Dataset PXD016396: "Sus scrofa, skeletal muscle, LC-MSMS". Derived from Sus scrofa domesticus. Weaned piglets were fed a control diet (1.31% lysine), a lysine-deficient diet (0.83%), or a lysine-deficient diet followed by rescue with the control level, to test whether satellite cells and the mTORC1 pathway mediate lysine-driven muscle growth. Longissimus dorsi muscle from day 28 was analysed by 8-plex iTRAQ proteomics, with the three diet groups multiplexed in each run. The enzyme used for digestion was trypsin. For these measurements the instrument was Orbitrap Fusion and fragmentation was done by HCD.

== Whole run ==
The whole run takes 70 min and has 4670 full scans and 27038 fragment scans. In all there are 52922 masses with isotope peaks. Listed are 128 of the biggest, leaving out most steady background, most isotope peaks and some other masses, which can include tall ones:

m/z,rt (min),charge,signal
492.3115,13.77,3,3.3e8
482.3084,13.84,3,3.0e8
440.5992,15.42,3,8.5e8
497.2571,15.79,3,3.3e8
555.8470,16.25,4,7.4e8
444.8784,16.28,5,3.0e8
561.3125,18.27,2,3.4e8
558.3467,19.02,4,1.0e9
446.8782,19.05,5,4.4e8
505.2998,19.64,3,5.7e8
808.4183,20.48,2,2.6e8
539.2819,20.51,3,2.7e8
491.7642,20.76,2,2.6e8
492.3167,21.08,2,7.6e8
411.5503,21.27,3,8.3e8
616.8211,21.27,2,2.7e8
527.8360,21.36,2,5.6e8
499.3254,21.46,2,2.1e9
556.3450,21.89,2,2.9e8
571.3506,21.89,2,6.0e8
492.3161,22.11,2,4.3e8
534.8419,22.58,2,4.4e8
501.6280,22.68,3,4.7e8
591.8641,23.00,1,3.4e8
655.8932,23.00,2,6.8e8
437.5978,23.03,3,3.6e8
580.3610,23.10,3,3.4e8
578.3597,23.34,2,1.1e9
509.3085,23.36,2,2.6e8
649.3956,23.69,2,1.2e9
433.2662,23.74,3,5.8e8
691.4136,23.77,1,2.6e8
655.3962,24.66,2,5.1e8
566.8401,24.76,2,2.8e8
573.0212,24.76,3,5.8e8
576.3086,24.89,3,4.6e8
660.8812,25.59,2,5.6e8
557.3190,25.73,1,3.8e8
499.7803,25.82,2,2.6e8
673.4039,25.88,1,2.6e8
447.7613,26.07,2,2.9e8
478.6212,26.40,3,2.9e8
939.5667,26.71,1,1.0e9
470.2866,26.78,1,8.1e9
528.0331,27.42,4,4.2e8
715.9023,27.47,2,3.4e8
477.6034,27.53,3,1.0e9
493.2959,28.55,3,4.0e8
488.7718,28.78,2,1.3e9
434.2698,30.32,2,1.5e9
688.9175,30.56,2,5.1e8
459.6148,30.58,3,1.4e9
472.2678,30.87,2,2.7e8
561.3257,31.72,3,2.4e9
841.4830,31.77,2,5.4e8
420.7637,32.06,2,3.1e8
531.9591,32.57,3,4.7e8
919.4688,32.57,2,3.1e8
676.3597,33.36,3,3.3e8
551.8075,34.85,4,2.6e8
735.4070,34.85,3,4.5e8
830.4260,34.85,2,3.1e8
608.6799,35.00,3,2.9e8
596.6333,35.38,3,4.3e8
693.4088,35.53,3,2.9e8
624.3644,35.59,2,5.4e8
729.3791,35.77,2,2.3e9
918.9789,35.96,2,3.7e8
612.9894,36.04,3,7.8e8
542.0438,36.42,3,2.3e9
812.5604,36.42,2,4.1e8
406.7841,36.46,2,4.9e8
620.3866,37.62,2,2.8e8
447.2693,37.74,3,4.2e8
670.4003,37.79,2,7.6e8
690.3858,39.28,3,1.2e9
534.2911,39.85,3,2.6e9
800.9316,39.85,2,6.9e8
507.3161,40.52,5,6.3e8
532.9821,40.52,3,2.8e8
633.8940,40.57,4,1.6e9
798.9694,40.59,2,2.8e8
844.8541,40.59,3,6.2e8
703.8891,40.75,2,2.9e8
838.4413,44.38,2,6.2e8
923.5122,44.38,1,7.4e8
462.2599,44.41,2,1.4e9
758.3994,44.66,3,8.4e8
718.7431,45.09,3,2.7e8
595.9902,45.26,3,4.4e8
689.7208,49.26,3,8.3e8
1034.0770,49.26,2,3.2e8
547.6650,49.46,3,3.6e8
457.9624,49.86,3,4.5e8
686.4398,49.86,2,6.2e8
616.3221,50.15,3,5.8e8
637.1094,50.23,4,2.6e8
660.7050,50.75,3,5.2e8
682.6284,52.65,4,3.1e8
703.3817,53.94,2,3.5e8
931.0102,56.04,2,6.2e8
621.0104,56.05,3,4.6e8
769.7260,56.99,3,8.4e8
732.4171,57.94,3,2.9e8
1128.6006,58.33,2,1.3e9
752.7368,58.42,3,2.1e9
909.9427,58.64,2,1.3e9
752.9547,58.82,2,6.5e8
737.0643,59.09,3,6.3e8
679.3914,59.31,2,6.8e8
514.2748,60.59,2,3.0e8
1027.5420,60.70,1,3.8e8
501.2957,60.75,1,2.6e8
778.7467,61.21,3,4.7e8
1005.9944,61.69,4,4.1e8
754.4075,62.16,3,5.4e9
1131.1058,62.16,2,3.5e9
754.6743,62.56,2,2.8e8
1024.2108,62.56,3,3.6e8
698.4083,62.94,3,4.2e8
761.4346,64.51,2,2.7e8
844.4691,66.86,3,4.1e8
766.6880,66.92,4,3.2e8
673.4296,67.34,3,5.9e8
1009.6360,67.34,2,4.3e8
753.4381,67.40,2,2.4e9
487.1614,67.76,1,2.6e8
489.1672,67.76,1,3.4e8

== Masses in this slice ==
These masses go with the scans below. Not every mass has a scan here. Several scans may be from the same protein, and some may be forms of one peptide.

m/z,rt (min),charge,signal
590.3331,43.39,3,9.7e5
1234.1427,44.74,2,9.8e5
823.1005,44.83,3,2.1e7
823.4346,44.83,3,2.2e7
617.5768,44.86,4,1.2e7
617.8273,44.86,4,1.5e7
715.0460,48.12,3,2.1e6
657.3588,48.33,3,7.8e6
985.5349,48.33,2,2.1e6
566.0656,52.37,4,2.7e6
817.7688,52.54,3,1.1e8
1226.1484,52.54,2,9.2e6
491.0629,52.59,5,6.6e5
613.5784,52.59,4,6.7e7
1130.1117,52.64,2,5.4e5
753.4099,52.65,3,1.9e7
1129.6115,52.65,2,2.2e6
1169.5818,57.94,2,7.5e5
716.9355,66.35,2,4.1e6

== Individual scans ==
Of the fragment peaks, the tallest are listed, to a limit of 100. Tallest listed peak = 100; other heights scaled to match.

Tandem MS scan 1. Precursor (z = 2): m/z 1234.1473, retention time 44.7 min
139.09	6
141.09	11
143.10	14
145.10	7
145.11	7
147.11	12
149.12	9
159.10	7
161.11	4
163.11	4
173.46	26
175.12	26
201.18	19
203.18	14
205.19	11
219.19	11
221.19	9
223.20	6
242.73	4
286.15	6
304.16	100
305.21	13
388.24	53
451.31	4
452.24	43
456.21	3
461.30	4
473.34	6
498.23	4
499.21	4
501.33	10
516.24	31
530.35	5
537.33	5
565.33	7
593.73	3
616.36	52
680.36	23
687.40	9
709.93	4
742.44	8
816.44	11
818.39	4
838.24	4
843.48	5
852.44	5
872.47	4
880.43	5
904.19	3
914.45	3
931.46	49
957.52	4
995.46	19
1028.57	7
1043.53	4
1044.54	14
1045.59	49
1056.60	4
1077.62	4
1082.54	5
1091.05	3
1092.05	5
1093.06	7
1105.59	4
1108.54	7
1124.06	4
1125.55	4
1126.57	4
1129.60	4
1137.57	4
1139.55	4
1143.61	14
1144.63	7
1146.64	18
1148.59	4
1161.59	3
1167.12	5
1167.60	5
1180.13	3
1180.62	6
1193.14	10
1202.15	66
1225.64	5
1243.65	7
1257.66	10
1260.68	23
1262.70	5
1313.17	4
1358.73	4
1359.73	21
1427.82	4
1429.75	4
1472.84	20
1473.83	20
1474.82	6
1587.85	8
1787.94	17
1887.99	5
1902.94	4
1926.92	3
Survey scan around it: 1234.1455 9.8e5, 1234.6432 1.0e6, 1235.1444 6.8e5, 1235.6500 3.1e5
Best candidate: (itraq8)-M(ox)LDAEDIVNTPK(itraq8)PDER
Reliability: confident, 99%
From: F-actin cross-linking protein (ACTN2, F1RHL9)
Explained peaks: {"y1": 175.12, "y2-H2O": 286.15, "y2": 304.16, "b1": 452.24, "y4-H2O": 498.23, "y4-NH3": 499.21, "b2-CH4SO": 501.33, "y4": 516.24, "a2": 537.33, "b2": 565.33, "b3-CH4SO": 616.36, "b3": 680.36, "b4-CH4SO": 687.40, "int(PK(itraq8)PD)": 742.44, "b5-CH4SO": 816.44, "a5": 852.44, "b5": 880.43, "b6-CH4SO": 931.46, "b6": 995.46, "y6-NH3": 1028.57, "b7-CH4SO": 1044.54, "y6": 1045.59, "b7": 1108.54, "y7-NH3": 1129.60, "b8-CH4SO": 1143.61, "y7": 1146.64, "prec-CH4SO^2": 1202.15, "prec-NH3^2": 1225.64, "y8-NH3": 1243.65, "b9-CH4SO": 1257.66, "y8": 1260.68, "y9": 1359.73, "y10": 1472.84, "y11": 1587.85, "y13": 1787.94, "y14": 1902.94}

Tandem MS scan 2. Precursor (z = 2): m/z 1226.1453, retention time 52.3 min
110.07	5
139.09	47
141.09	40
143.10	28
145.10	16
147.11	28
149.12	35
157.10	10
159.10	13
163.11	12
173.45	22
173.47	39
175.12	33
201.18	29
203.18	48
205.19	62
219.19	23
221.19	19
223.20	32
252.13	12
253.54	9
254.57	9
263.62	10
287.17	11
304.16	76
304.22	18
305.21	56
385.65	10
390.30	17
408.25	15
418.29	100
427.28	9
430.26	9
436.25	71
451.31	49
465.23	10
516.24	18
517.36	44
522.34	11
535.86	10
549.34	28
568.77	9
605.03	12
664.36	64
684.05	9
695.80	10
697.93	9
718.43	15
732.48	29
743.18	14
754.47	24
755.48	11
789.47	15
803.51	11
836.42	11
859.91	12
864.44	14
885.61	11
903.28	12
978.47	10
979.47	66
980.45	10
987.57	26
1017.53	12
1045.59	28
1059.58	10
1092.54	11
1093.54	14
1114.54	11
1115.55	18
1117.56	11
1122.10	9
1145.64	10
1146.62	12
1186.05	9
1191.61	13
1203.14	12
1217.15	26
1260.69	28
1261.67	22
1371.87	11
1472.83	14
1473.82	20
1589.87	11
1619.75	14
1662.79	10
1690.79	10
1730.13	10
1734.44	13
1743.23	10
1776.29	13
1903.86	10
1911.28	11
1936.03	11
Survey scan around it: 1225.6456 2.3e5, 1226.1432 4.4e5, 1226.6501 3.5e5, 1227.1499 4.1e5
Against scan 1, the neutral mass is about 16.00 Da lighter. Recurring here: scan 1's y1, y2, y4, y6, y8 and y10. Moved by the same mass: that scan's b1 to 436.25, b2 to 549.34, b3 to 664.36, b5 to 864.44, b6 to 979.47.
Best candidate: (itraq8)-MLDAEDIVNTPK(itraq8)PDER
Reliability: confident, 99%
From: F-actin cross-linking protein (ACTN2, F1RHL9)
Explained peaks: {"y1": 175.12, "y2": 304.16, "a1": 408.25, "b1": 436.25, "y4": 516.24, "b2": 549.34, "b3": 664.36, "b5": 864.44, "b6": 979.47, "y6": 1045.59, "b7": 1092.54, "b7 13C": 1093.54, "b8": 1191.61, "prec-H2O^2": 1217.15, "y8": 1260.69, "y10": 1472.83, "y10 13C": 1473.82, "b12": 1936.03}

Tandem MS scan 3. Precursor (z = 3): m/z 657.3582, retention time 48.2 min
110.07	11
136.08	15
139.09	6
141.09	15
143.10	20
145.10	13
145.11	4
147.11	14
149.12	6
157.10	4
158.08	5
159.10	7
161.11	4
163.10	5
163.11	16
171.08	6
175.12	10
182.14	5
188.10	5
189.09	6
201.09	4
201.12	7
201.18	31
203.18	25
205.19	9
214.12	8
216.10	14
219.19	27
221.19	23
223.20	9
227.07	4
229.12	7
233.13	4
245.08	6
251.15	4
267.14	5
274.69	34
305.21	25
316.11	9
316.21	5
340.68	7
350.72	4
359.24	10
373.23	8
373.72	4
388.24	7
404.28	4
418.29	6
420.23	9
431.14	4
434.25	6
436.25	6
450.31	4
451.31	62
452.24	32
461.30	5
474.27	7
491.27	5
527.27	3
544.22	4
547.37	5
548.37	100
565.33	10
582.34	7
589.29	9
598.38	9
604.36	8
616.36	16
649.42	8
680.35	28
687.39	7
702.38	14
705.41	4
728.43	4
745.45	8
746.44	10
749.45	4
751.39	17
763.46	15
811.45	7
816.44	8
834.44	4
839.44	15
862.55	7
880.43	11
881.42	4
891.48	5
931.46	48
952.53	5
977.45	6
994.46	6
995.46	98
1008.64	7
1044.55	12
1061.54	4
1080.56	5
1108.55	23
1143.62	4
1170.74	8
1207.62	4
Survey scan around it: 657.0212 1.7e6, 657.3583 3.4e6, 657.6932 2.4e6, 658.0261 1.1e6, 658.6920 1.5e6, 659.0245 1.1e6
Against scan 1, this peptide measures about 497.23 Da lighter. Recurring here: scan 1's b1, b2, b3, b5, b6 and b7. Shifted by that mass: scan 1's y6 to 548.37 (y2 here), y7 to 649.42 (y3 here), y8 to 763.46 (y4 here).
Best candidate: (itraq8)-M(ox)LDAEDIVNTPK(itraq8)
Reliability: confident, 99%
From: F-actin cross-linking protein (ACTN2, F1RHL9)
Explained peaks: {"int(LD-CO)": 201.12, "int(VN)": 214.12, "int(NT)": 216.10, "int(ED-H2O)": 227.07, "int(LD)": 229.12, "int(ED)": 245.08, "y2^2": 274.69, "int(DAE)": 316.11, "y3-H2O^2": 316.21, "y4-H2O^2": 373.23, "y4-NH3^2": 373.72, "y1": 451.31, "b1": 452.24, "y2": 548.37, "b2": 565.33, "b3-CH4SO": 616.36, "y3": 649.42, "b3": 680.35, "y4-H2O": 745.45, "y4-NH3": 746.44, "b4": 751.39, "y4": 763.46, "b5-CH4SO": 816.44, "b5": 880.43, "b6-CH4SO": 931.46, "b6-H2O": 977.45, "b6": 995.46, "b7-CH4SO": 1044.55, "b7": 1108.55, "b8-CH4SO": 1143.62, "b8": 1207.62}

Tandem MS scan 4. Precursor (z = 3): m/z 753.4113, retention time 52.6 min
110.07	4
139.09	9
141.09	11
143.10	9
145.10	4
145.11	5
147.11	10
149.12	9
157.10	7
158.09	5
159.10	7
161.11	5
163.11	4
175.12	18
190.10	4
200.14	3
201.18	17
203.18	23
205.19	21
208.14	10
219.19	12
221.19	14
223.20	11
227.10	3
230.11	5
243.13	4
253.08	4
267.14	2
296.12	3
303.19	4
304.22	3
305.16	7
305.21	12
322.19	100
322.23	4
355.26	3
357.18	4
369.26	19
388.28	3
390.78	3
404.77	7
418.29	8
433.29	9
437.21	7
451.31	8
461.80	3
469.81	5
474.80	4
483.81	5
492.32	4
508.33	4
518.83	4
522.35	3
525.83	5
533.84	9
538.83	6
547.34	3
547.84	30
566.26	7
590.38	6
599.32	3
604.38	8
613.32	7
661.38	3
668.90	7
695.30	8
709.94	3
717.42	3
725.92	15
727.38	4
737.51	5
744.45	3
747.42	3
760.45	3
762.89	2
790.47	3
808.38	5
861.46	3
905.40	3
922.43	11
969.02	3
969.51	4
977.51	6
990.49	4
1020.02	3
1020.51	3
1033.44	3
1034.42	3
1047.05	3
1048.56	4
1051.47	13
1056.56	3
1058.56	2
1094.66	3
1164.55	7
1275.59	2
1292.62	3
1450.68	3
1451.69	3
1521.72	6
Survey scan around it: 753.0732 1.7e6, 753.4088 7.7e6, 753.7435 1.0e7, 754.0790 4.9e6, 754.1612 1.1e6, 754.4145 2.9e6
Best candidate: (itraq8)-K(itraq8)AGTQIENIEEDFR
Reliability: confident, 99%
From: F-actin cross-linking protein (ACTN2, F1RHL9)
Explained peaks: {"y1-NH3": 158.09, "y1": 175.12, "int(TQ)": 230.11, "int(IE)": 243.13, "y2-NH3": 305.16, "y2": 322.19, "int(IEN)": 357.18, "b1^2": 369.26, "b2^2": 404.77, "b3^2": 433.29, "y3": 437.21, "b4-H2O^2": 474.80, "b4^2": 483.81, "b5-H2O^2": 538.83, "b5^2": 547.84, "y4": 566.26, "b6^2": 604.38, "b7^2": 668.90, "y5": 695.30, "b8-NH3^2": 717.42, "b8^2": 725.92, "b1": 737.51, "prec-H2O^3": 747.42, "y6": 808.38, "y7-NH3": 905.40, "y7": 922.43, "b12^2": 969.02, "y8": 1051.47, "b5": 1094.66, "y9": 1164.55, "y10-NH3": 1275.59, "y10": 1292.62, "y12": 1450.68, "y12 13C": 1451.69, "y13": 1521.72}

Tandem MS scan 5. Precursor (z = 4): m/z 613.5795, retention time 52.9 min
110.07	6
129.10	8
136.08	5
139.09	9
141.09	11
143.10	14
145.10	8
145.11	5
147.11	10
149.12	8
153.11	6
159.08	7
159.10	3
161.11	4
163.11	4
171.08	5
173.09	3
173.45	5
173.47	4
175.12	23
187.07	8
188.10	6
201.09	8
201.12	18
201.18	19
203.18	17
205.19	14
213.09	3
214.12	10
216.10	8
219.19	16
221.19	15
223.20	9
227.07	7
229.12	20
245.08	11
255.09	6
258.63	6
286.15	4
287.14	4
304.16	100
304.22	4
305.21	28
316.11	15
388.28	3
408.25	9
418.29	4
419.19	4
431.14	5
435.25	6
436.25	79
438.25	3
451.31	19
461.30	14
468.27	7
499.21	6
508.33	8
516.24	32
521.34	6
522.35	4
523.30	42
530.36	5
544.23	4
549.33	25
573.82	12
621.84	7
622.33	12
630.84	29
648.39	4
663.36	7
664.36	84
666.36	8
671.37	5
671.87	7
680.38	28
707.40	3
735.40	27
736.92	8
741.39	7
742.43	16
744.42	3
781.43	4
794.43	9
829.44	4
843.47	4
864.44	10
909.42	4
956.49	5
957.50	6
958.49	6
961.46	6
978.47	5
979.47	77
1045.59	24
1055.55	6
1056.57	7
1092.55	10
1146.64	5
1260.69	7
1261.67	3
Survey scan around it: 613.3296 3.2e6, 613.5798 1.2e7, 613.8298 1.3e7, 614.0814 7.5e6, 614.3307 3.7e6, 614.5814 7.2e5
Same neutral mass as scan 2, at another charge. Recurring here: scan 2's b5, b6, b7, y1, y2, y4, y6 and y8.
Best candidate: (itraq8)-MLDAEDIVNTPK(itraq8)PDER
Reliability: confident, 99%
From: F-actin cross-linking protein (ACTN2, F1RHL9)
Explained peaks: {"int(DA-CO)": 159.08, "int(AE-CO)": 173.09, "y1": 175.12, "int(DA)": 187.07, "int(NT-CO)": 188.10, "int(AE)": 201.09, "int(LD-CO)": 201.12, "int(PD)": 213.09, "int(VN)": 214.12, "int(NT)": 216.10, "int(ED-H2O)": 227.07, "int(LD)": 229.12, "int(ED)": 245.08, "y4^2": 258.63, "y2-H2O": 286.15, "y2-NH3": 287.14, "y2": 304.16, "int(DAE)": 316.11, "a1": 408.25, "y3": 419.19, "int(DAED)": 431.14, "b1": 436.25, "y4-NH3": 499.21, "y4": 516.24, "a2": 521.34, "y6^2": 523.30, "int(PK(itraq8))": 530.36, "b2": 549.33, "y7^2": 573.82, "y8-H2O^2": 621.84, "y8-NH3^2": 622.33, "y8^2": 630.84, "b3": 664.36, "y9-H2O^2": 671.37, "y9-NH3^2": 671.87, "y9^2": 680.38, "a4": 707.40, "b4": 735.40, "y10^2": 736.92, "int(PK(itraq8)PD)": 742.43, "y11^2": 794.43, "b5": 864.44, "b6-H2O": 961.46, "b6": 979.47, "y6": 1045.59, "b7": 1092.55, "y7": 1146.64, "y8": 1260.69}

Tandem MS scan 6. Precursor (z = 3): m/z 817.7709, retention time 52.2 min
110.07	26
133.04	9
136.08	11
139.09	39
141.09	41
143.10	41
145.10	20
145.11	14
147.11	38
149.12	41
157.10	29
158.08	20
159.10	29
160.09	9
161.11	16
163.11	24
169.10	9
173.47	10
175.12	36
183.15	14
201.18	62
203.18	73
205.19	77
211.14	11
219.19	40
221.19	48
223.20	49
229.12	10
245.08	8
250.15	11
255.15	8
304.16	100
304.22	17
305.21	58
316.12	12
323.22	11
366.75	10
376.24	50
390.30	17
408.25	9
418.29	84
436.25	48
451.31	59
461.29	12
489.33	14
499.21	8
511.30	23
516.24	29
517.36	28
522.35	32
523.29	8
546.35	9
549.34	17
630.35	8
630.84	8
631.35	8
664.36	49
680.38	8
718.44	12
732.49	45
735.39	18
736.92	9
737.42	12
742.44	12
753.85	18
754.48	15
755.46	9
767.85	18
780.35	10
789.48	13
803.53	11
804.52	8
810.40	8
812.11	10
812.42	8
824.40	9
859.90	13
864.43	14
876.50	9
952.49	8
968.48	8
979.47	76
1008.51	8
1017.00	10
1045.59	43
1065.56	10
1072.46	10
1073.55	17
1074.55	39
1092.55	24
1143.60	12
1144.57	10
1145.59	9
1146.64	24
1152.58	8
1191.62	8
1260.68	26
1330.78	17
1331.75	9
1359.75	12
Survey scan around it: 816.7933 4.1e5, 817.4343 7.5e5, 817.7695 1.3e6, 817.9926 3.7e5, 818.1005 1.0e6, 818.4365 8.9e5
The same neutral mass as scan 5, in a different charge state. Recurring here: scan 5's y4, y6, y6^2, y7, y8, y8^2, y9^2 and y10^2.
Best candidate: (itraq8)-MLDAEDIVNTPK(itraq8)PDER
Reliability: confident, 99%
From: F-actin cross-linking protein (ACTN2, F1RHL9)
Explained peaks: {"y1": 175.12, "y2": 304.16, "int(DAE)": 316.12, "a1": 408.25, "b1": 436.25, "y4-NH3": 499.21, "y4": 516.24, "y6^2": 523.29, "b2": 549.34, "y8^2": 630.84, "y8^2 13C": 631.35, "b3": 664.36, "y9^2": 680.38, "y10^2": 736.92, "y10^2 13C": 737.42, "int(PK(itraq8)PD)": 742.44, "b5": 864.43, "b6": 979.47, "y6": 1045.59, "b14-H2O^2": 1065.56, "b7-H2O": 1074.55, "b7": 1092.55, "y7": 1146.64, "b8": 1191.62, "y8": 1260.68, "y9": 1359.75}

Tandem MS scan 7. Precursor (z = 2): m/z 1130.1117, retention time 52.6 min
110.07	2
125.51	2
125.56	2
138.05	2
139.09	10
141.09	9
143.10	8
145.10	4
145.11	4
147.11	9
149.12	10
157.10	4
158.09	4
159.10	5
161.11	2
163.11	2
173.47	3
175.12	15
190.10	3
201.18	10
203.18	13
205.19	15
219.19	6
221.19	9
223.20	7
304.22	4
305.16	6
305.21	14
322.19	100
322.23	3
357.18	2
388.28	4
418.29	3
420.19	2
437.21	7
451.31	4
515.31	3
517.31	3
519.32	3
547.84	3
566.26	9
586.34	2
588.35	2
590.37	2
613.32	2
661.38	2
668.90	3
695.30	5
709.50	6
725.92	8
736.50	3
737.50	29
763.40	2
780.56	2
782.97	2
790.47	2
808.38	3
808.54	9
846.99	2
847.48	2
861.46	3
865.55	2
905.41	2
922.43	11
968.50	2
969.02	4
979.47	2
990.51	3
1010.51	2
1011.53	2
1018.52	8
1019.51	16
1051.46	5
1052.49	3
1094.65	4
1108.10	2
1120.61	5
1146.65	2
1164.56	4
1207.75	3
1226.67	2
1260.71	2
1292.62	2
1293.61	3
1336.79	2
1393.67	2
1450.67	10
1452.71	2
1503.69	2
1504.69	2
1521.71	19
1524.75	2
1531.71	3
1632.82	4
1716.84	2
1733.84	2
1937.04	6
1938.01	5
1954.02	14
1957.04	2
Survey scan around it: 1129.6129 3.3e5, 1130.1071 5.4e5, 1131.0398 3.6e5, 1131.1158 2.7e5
Best candidate: (itraq8)-K(itraq8)AGTQIENIEEDFR via the M+1 peak
Reliability: confident, 99%
From: F-actin cross-linking protein (ACTN2, F1RHL9)
Explained peaks: {"y1-NH3": 158.09, "y1": 175.12, "y2-NH3": 305.16, "y2": 322.19, "int(IEN)": 357.18, "y3-NH3": 420.19, "y3": 437.21, "y4": 566.26, "b7^2": 668.90, "y5": 695.30, "a1": 709.50, "b8^2": 725.92, "b1": 737.50, "a2": 780.56, "y6": 808.38, "b2": 808.54, "b10^2": 846.99, "b3": 865.55, "y7-NH3": 905.41, "y7": 922.43, "b12^2": 969.02, "y8": 1051.46, "prec-H2O^2": 1120.61, "y9": 1164.56, "b6": 1207.75, "y10": 1292.62, "b7": 1336.79, "y11": 1393.67, "y12": 1450.67, "y13-H2O": 1503.69, "y13-NH3": 1504.69, "y13": 1521.71, "b12": 1937.04}

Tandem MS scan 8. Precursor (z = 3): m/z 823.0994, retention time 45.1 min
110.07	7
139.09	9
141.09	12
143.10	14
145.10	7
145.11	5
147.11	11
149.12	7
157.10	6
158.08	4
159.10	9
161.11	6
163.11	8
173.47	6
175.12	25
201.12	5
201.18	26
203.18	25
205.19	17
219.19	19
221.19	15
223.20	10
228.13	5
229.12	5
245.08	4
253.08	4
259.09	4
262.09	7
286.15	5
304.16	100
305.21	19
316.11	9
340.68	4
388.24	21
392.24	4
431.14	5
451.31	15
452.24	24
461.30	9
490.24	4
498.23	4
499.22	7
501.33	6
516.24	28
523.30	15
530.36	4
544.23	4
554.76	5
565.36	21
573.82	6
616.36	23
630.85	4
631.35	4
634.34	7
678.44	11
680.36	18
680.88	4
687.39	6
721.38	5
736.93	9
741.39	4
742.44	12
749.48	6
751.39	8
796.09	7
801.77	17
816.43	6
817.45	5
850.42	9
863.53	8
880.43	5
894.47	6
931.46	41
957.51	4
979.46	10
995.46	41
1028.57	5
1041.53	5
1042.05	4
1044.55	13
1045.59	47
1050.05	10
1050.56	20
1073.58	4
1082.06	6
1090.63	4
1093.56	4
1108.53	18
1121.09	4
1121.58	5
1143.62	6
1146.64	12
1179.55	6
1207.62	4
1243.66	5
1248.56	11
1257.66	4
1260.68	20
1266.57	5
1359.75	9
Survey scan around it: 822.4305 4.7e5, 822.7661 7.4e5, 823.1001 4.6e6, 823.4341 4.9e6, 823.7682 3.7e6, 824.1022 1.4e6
The same neutral mass as scan 1, at another charge and at about the same time. Recurring here: scan 1's b6, y1, y2, y4, y6, y7, y8 and y9.
Best candidate: (itraq8)-M(ox)LDAEDIVNTPK(itraq8)PDER
Reliability: confident, 99%
From: F-actin cross-linking protein (ACTN2, F1RHL9)
Explained peaks: {"y1": 175.12, "y2-H2O": 286.15, "y2": 304.16, "int(DAE)": 316.11, "int(DAED)": 431.14, "b1": 452.24, "y4-H2O": 498.23, "y4-NH3": 499.22, "b2-CH4SO": 501.33, "y4": 516.24, "y6^2": 523.30, "y7^2": 573.82, "b3-CH4SO": 616.36, "y8^2": 630.85, "y8^2 13C": 631.35, "b3": 680.36, "b4-CH4SO": 687.39, "y10^2": 736.93, "int(PK(itraq8)PD)": 742.44, "b4": 751.39, "prec-CH4SO^3": 801.77, "y13^2": 894.47, "b6-CH4SO": 931.46, "b6": 995.46, "y6-NH3": 1028.57, "b7-CH4SO": 1044.55, "y6": 1045.59, "b8-CH4SO": 1143.62, "y7": 1146.64, "b8": 1207.62, "y8-NH3": 1243.66, "b9-CH4SO": 1257.66, "y8": 1260.68, "y9": 1359.75}

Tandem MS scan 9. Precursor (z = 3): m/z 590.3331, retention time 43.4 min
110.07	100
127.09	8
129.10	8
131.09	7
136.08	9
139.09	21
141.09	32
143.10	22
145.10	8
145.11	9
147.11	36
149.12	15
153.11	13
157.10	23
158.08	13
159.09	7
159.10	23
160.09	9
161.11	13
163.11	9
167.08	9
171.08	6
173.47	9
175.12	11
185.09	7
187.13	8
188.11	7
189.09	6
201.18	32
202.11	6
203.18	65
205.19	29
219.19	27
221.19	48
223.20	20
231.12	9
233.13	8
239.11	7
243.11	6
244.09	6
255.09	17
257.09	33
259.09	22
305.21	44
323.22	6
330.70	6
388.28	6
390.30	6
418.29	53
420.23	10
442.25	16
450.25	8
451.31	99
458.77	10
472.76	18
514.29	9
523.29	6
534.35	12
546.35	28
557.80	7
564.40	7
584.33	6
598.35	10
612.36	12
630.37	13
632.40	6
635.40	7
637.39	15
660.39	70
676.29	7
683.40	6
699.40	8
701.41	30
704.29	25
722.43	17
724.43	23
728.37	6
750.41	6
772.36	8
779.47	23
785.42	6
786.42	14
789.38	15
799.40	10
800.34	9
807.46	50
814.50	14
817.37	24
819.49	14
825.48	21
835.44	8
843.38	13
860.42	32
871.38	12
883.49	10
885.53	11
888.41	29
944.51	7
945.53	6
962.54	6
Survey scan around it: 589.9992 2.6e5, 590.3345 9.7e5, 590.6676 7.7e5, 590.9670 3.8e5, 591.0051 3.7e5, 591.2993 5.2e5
Best candidate: (itraq8)-IQNFHTSWK(itraq8)
Reliability: confident, 99%
From: F-actin cross-linking protein (ACTN2, F1RHL9)
Explained peaks: {"imm H": 110.07, "imm W": 159.09, "a1": 390.30, "b1": 418.29, "y1": 451.31, "b5^2": 472.76, "b6-H2O^2": 514.29, "b6^2": 523.29, "b2": 546.35, "b7-H2O^2": 557.80, "prec-H2O^3": 584.33, "a3": 632.40, "y2": 637.39, "b3": 660.39, "y3": 724.43, "a4": 779.47, "b4": 807.46, "y4": 825.48, "y5": 962.54}

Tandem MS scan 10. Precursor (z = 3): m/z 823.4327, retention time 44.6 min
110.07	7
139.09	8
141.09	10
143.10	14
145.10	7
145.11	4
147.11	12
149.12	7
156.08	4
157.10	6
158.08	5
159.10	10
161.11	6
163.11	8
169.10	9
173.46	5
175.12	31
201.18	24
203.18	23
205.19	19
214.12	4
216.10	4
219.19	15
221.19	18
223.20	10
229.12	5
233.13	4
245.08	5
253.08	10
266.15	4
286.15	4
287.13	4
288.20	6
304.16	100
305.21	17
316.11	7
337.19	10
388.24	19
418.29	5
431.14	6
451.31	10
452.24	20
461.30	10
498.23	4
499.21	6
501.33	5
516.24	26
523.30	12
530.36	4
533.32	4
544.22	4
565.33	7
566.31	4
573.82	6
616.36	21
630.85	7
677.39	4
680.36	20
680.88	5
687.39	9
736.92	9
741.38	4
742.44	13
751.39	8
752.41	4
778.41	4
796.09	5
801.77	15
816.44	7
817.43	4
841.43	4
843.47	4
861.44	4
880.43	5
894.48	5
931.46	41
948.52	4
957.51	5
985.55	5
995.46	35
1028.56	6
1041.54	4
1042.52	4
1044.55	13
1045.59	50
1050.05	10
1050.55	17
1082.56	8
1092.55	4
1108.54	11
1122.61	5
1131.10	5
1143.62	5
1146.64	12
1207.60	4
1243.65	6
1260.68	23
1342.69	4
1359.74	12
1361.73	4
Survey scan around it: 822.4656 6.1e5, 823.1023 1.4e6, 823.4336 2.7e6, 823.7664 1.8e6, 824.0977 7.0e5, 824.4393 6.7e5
Best candidate: (itraq8)-M(ox)LDAEDIVNTPK(itraq8)PDER via the M+1 peak
Reliability: confident, 99%
From: F-actin cross-linking protein (ACTN2, F1RHL9)
Explained peaks: {"y1": 175.12, "int(VN)": 214.12, "int(NT)": 216.10, "int(LD)": 229.12, "int(ED)": 245.08, "y2-H2O": 286.15, "y2-NH3": 287.13, "y2": 304.16, "int(DAE)": 316.11, "int(DAED)": 431.14, "b1": 452.24, "y4-H2O": 498.23, "y4-NH3": 499.21, "b2-CH4SO": 501.33, "y4": 516.24, "y6^2": 523.30, "int(PK(itraq8))": 530.36, "b2": 565.33, "y7^2": 573.82, "b3-CH4SO": 616.36, "y8^2": 630.85, "b3": 680.36, "y10^2": 736.92, "int(PK(itraq8)PD)": 742.44, "b4": 751.39, "prec-CH4SO^3": 801.77, "b5-CH4SO": 816.44, "prec-NH3^3": 817.43, "b5": 880.43, "y13^2": 894.48, "b6-CH4SO": 931.46, "b6": 995.46, "y6-NH3": 1028.56, "b7-CH4SO": 1044.55, "y6": 1045.59, "b14^2": 1082.56, "b7": 1108.54, "b8-CH4SO": 1143.62, "y7": 1146.64, "b8": 1207.60, "y8-NH3": 1243.65, "y8": 1260.68, "y9": 1359.74}

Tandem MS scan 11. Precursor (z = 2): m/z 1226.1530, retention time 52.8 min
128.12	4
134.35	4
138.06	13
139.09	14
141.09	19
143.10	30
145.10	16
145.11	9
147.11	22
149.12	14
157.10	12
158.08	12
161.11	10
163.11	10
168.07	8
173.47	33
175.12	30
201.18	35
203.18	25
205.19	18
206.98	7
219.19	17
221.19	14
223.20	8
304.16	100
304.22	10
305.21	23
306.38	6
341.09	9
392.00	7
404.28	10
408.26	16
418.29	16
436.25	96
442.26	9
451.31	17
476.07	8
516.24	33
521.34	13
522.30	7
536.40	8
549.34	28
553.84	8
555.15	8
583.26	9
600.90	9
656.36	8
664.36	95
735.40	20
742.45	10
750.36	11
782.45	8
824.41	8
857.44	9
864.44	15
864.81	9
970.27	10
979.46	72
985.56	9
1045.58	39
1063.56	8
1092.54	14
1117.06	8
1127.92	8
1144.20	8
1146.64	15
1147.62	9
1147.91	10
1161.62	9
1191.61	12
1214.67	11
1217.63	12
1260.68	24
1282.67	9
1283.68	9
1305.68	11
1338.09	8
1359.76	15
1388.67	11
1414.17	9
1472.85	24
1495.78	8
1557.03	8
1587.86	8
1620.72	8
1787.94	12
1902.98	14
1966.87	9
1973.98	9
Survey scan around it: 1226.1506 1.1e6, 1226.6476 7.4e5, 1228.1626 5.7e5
Same neutral mass as scan 6, at another charge. Recurring here: scan 6's b8, y1, y2, y4, y6, y7, y8 and y9.
Best candidate: (itraq8)-MLDAEDIVNTPK(itraq8)PDER
Reliability: confident, 99%
From: F-actin cross-linking protein (ACTN2, F1RHL9)
Explained peaks: {"y1": 175.12, "y2": 304.16, "cleaved tag": 305.21, "a1": 408.26, "b1": 436.25, "y4": 516.24, "a2": 521.34, "b2": 549.34, "b3": 664.36, "b4": 735.40, "b5": 864.44, "b6": 979.46, "y6": 1045.58, "b7": 1092.54, "y7": 1146.64, "b8": 1191.61, "prec-NH3^2": 1217.63, "y8": 1260.68, "b9": 1305.68, "y9": 1359.76, "y10": 1472.85, "y11": 1587.86, "y13": 1787.94, "y14": 1902.98}

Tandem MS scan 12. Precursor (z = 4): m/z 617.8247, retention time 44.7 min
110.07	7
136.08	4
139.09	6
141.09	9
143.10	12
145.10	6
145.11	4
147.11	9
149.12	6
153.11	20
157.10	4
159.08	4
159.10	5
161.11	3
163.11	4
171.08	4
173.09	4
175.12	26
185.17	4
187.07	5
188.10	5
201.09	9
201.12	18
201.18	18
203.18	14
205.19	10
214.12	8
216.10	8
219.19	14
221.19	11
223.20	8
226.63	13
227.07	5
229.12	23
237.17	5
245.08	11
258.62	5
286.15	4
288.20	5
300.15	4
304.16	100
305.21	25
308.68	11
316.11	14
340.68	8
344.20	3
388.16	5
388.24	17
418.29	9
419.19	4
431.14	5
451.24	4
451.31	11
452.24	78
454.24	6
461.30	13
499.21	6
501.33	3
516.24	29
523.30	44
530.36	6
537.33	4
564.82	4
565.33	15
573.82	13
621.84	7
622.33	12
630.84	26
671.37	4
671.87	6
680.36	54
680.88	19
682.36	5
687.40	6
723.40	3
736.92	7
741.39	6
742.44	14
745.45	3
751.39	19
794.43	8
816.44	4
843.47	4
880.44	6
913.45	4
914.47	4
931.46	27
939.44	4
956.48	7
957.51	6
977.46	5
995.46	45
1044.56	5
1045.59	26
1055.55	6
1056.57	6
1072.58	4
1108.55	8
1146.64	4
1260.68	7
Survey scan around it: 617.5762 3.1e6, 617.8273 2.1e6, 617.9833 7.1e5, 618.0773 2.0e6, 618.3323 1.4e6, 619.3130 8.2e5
Best candidate: (itraq8)-M(ox)LDAEDIVNTPK(itraq8)PDER via the M+1 peak
Reliability: confident, 99%
From: F-actin cross-linking protein (ACTN2, F1RHL9)
Explained peaks: {"int(DA-CO)": 159.08, "int(AE-CO)": 173.09, "y1": 175.12, "int(DA)": 187.07, "int(NT-CO)": 188.10, "int(AE)": 201.09, "int(LD-CO)": 201.12, "int(VN)": 214.12, "int(NT)": 216.10, "int(ED-H2O)": 227.07, "int(LD)": 229.12, "int(ED)": 245.08, "y4^2": 258.62, "y2-H2O": 286.15, "int(LDA)": 300.15, "y2": 304.16, "int(DAE)": 316.11, "y3": 419.19, "int(DAED)": 431.14, "b1": 452.24, "y4-NH3": 499.21, "b2-CH4SO": 501.33, "y4": 516.24, "y6^2": 523.30, "int(PK(itraq8))": 530.36, "a2": 537.33, "y7-H2O^2": 564.82, "b2": 565.33, "y7^2": 573.82, "y8-H2O^2": 621.84, "y8-NH3^2": 622.33, "y8^2": 630.84, "y9-H2O^2": 671.37, "y9-NH3^2": 671.87, "b3": 680.36, "b4-CH4SO": 687.40, "a4": 723.40, "y10^2": 736.92, "int(PK(itraq8)PD)": 742.44, "int(NTPK(itraq8))": 745.45, "b4": 751.39, "y11^2": 794.43, "b5-CH4SO": 816.44, "b5": 880.44, "b6-CH4SO": 931.46, "b6-H2O": 977.46, "b6": 995.46, "y6": 1045.59, "b7": 1108.55, "y7": 1146.64, "y8": 1260.68}

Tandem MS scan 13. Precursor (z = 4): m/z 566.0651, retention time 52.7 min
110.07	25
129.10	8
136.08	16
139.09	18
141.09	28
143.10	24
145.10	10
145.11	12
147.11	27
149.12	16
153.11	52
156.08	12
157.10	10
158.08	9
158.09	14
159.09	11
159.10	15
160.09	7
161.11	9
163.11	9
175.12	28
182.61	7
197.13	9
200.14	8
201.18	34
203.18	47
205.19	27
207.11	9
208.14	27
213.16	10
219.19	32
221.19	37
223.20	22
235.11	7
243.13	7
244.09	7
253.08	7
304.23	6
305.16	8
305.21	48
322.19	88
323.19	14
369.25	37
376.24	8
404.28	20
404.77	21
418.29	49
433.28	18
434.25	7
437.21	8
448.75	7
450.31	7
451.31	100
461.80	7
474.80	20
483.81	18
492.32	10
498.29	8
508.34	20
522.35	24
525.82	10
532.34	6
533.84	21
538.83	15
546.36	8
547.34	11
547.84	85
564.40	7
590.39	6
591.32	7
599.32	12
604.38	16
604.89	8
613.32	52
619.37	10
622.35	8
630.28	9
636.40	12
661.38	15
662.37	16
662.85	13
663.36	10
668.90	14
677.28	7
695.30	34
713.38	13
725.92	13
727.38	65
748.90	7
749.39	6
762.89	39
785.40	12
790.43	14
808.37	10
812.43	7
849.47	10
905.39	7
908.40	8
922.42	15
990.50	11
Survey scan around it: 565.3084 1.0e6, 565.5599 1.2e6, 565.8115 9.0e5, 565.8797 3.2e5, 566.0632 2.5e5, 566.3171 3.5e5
Best candidate: (itraq8)-K(itraq8)AGTQIENIEEDFR via the M+3 peak
Reliability: confident, 99%
From: F-actin cross-linking protein (ACTN2, F1RHL9)
Explained peaks: {"y1-NH3": 158.09, "y1": 175.12, "y2-NH3": 305.16, "y2": 322.19, "b1^2": 369.25, "b2^2": 404.77, "b3^2": 433.28, "y3": 437.21, "b4-H2O^2": 474.80, "b4^2": 483.81, "b5-H2O^2": 538.83, "b5^2": 547.84, "b6^2": 604.38, "b7^2": 668.90, "y5-H2O": 677.28, "y5": 695.30, "b8^2": 725.92, "y6": 808.37, "y7-NH3": 905.39, "y7": 922.42}

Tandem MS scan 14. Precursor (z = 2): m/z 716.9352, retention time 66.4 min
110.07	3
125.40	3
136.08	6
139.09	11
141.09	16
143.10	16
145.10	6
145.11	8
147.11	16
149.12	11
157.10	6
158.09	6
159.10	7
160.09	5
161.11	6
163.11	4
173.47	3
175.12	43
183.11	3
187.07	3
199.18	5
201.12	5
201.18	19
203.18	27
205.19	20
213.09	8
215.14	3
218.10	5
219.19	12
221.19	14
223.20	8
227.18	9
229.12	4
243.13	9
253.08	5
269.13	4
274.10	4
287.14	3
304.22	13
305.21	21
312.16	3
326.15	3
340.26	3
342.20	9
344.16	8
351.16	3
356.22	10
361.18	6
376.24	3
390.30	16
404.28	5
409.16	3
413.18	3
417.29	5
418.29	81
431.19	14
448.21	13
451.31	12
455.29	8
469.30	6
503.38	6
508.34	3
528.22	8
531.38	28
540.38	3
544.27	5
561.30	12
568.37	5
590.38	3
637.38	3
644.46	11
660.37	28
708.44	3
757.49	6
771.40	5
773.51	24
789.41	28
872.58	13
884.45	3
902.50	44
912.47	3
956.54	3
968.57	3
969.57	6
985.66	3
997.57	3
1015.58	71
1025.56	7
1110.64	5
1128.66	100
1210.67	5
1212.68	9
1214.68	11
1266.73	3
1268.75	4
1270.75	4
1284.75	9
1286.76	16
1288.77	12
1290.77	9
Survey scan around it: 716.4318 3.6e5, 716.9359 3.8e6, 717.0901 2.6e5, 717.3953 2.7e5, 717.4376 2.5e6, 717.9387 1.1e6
Best candidate: (itraq8)-LLLEVISGER
Reliability: confident, 99%
From: F-actin cross-linking protein (ACTN2, F1RHL9)
Explained peaks: {"y1-NH3": 158.09, "y1": 175.12, "int(IS-H2O)": 183.11, "int(GE)": 187.07, "int(LL-CO)": 199.18, "int(IS)": 201.12, "int(LE-CO)": 215.14, "int(LL)": 227.18, "int(EV)": 229.12, "int(LE)": 243.13, "int(SGE)": 274.10, "y2-NH3": 287.14, "int(LEV)": 342.20, "y3-NH3": 344.16, "int(LLE)": 356.22, "y3": 361.18, "a1": 390.30, "b1": 418.29, "y4-NH3": 431.19, "y4": 448.21, "int(LLEV)": 455.29, "a2": 503.38, "b2": 531.38, "y5-NH3": 544.27, "y5": 561.30, "b3": 644.46, "y6": 660.37, "y7-H2O": 771.40, "b4": 773.51, "y7": 789.41, "b5": 872.58, "y8": 902.50, "b6": 985.66, "y9-H2O": 997.57, "y9": 1015.58}

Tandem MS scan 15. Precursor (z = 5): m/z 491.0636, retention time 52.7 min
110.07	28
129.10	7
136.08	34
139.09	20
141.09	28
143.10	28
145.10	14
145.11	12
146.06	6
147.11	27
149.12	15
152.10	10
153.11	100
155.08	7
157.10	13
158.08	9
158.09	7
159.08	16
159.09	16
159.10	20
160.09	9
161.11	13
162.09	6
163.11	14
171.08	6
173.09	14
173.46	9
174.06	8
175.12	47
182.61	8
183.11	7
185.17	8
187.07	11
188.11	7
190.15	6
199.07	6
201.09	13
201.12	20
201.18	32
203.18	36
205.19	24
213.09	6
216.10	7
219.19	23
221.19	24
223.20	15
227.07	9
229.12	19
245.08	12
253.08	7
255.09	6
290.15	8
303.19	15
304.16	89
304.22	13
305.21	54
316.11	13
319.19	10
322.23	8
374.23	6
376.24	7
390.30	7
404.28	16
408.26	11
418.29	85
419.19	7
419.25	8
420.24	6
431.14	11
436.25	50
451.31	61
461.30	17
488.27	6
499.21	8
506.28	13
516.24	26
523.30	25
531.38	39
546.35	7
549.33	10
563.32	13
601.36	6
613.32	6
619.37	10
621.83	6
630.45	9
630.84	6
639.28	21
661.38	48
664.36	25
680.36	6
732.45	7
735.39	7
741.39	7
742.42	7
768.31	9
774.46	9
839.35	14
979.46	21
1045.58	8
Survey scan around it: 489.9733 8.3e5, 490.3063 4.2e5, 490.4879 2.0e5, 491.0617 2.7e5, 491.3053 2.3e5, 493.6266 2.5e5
The same neutral mass as scan 2, at another charge and at about the same time. Recurring here: scan 2's b1, b2, b3, b6, y1, y2, y4 and y6.
Best candidate: (itraq8)-MLDAEDIVNTPK(itraq8)PDER
Reliability: confident, 99%
From: F-actin cross-linking protein (ACTN2, F1RHL9)
Explained peaks: {"y1-NH3": 158.09, "y1": 175.12, "y2": 304.16, "cleaved tag": 305.21, "int(DAE)": 316.11, "a1": 408.26, "y3": 419.19, "int(DAED)": 431.14, "b1": 436.25, "y4-NH3": 499.21, "y4": 516.24, "y6^2": 523.30, "b2": 549.33, "y8-H2O^2": 621.83, "y8^2": 630.84, "b3": 664.36, "b4": 735.39, "b6": 979.46, "y6": 1045.58}

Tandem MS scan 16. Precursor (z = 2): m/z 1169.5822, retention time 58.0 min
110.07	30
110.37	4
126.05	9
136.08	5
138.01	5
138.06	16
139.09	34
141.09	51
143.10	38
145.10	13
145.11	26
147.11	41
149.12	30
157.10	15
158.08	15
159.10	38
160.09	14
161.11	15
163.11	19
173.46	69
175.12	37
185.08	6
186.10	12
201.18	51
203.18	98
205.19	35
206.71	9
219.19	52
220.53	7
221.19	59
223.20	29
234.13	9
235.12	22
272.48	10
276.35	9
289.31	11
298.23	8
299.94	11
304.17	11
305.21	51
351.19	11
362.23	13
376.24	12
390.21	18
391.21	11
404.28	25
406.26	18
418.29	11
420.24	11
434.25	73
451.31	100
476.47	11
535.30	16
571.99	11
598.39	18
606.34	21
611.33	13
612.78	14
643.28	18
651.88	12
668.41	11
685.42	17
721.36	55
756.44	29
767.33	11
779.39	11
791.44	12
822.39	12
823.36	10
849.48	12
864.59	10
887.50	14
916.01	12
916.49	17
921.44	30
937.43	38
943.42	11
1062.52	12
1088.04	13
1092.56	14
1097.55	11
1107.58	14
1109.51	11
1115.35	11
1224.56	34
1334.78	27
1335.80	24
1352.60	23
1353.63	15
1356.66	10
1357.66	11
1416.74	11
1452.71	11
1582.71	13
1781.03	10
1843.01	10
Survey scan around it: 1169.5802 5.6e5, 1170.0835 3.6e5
Best candidate: (itraq8)-ETADTDTADQVMASFK(itraq8)
Reliability: confident, 99%
From: a variant or close relative of F-actin cross-linking protein (ACTN2, F1RHL9)
Explained peaks: {"a1": 406.26, "b1": 434.25, "y1": 451.31, "b2": 535.30, "y2": 598.39, "b3": 606.34, "y3": 685.42, "b4": 721.36, "y4": 756.44, "y5": 887.50, "b6": 937.43, "b8": 1109.51, "b9": 1224.56, "b10": 1352.60, "b12": 1582.71}

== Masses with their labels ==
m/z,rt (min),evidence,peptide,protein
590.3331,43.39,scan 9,(itraq8)-IQNFHTSWK(itraq8),ACTN2
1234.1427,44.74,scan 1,(itraq8)-M(ox)LDAEDIVNTPK(itraq8)PDER,ACTN2
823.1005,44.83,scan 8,(itraq8)-M(ox)LDAEDIVNTPK(itraq8)PDER,ACTN2
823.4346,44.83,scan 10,(itraq8)-M(ox)LDAEDIVNTPK(itraq8)PDER via the M+1 peak,ACTN2
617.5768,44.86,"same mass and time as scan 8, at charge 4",(itraq8)-M(ox)LDAEDIVNTPK(itraq8)PDER,ACTN2
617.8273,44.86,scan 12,(itraq8)-M(ox)LDAEDIVNTPK(itraq8)PDER via the M+1 peak,ACTN2
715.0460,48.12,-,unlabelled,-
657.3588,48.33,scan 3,(itraq8)-M(ox)LDAEDIVNTPK(itraq8),ACTN2
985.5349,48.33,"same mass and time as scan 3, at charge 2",(itraq8)-M(ox)LDAEDIVNTPK(itraq8),ACTN2
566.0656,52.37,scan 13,(itraq8)-K(itraq8)AGTQIENIEEDFR via the M+3 peak,ACTN2
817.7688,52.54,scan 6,(itraq8)-MLDAEDIVNTPK(itraq8)PDER,ACTN2
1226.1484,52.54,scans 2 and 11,(itraq8)-MLDAEDIVNTPK(itraq8)PDER,ACTN2
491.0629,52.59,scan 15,(itraq8)-MLDAEDIVNTPK(itraq8)PDER,ACTN2
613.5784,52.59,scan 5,(itraq8)-MLDAEDIVNTPK(itraq8)PDER,ACTN2
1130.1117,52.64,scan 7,(itraq8)-K(itraq8)AGTQIENIEEDFR via the M+1 peak,ACTN2
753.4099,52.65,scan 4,(itraq8)-K(itraq8)AGTQIENIEEDFR,ACTN2
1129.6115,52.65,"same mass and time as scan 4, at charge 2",(itraq8)-K(itraq8)AGTQIENIEEDFR,ACTN2
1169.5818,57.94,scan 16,(itraq8)-ETADTDTADQVMASFK(itraq8),a variant or close relative of ACTN2
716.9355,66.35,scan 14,(itraq8)-LLLEVISGER,ACTN2

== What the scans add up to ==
- Scans 1, 2, 3, 4, 5, 6, 7, 8, 9, 10, 11, 12, 13, 14, 15 and 16: 6 peptides of F-actin cross-linking protein (ACTN2, F1RHL9) or of its close relatives.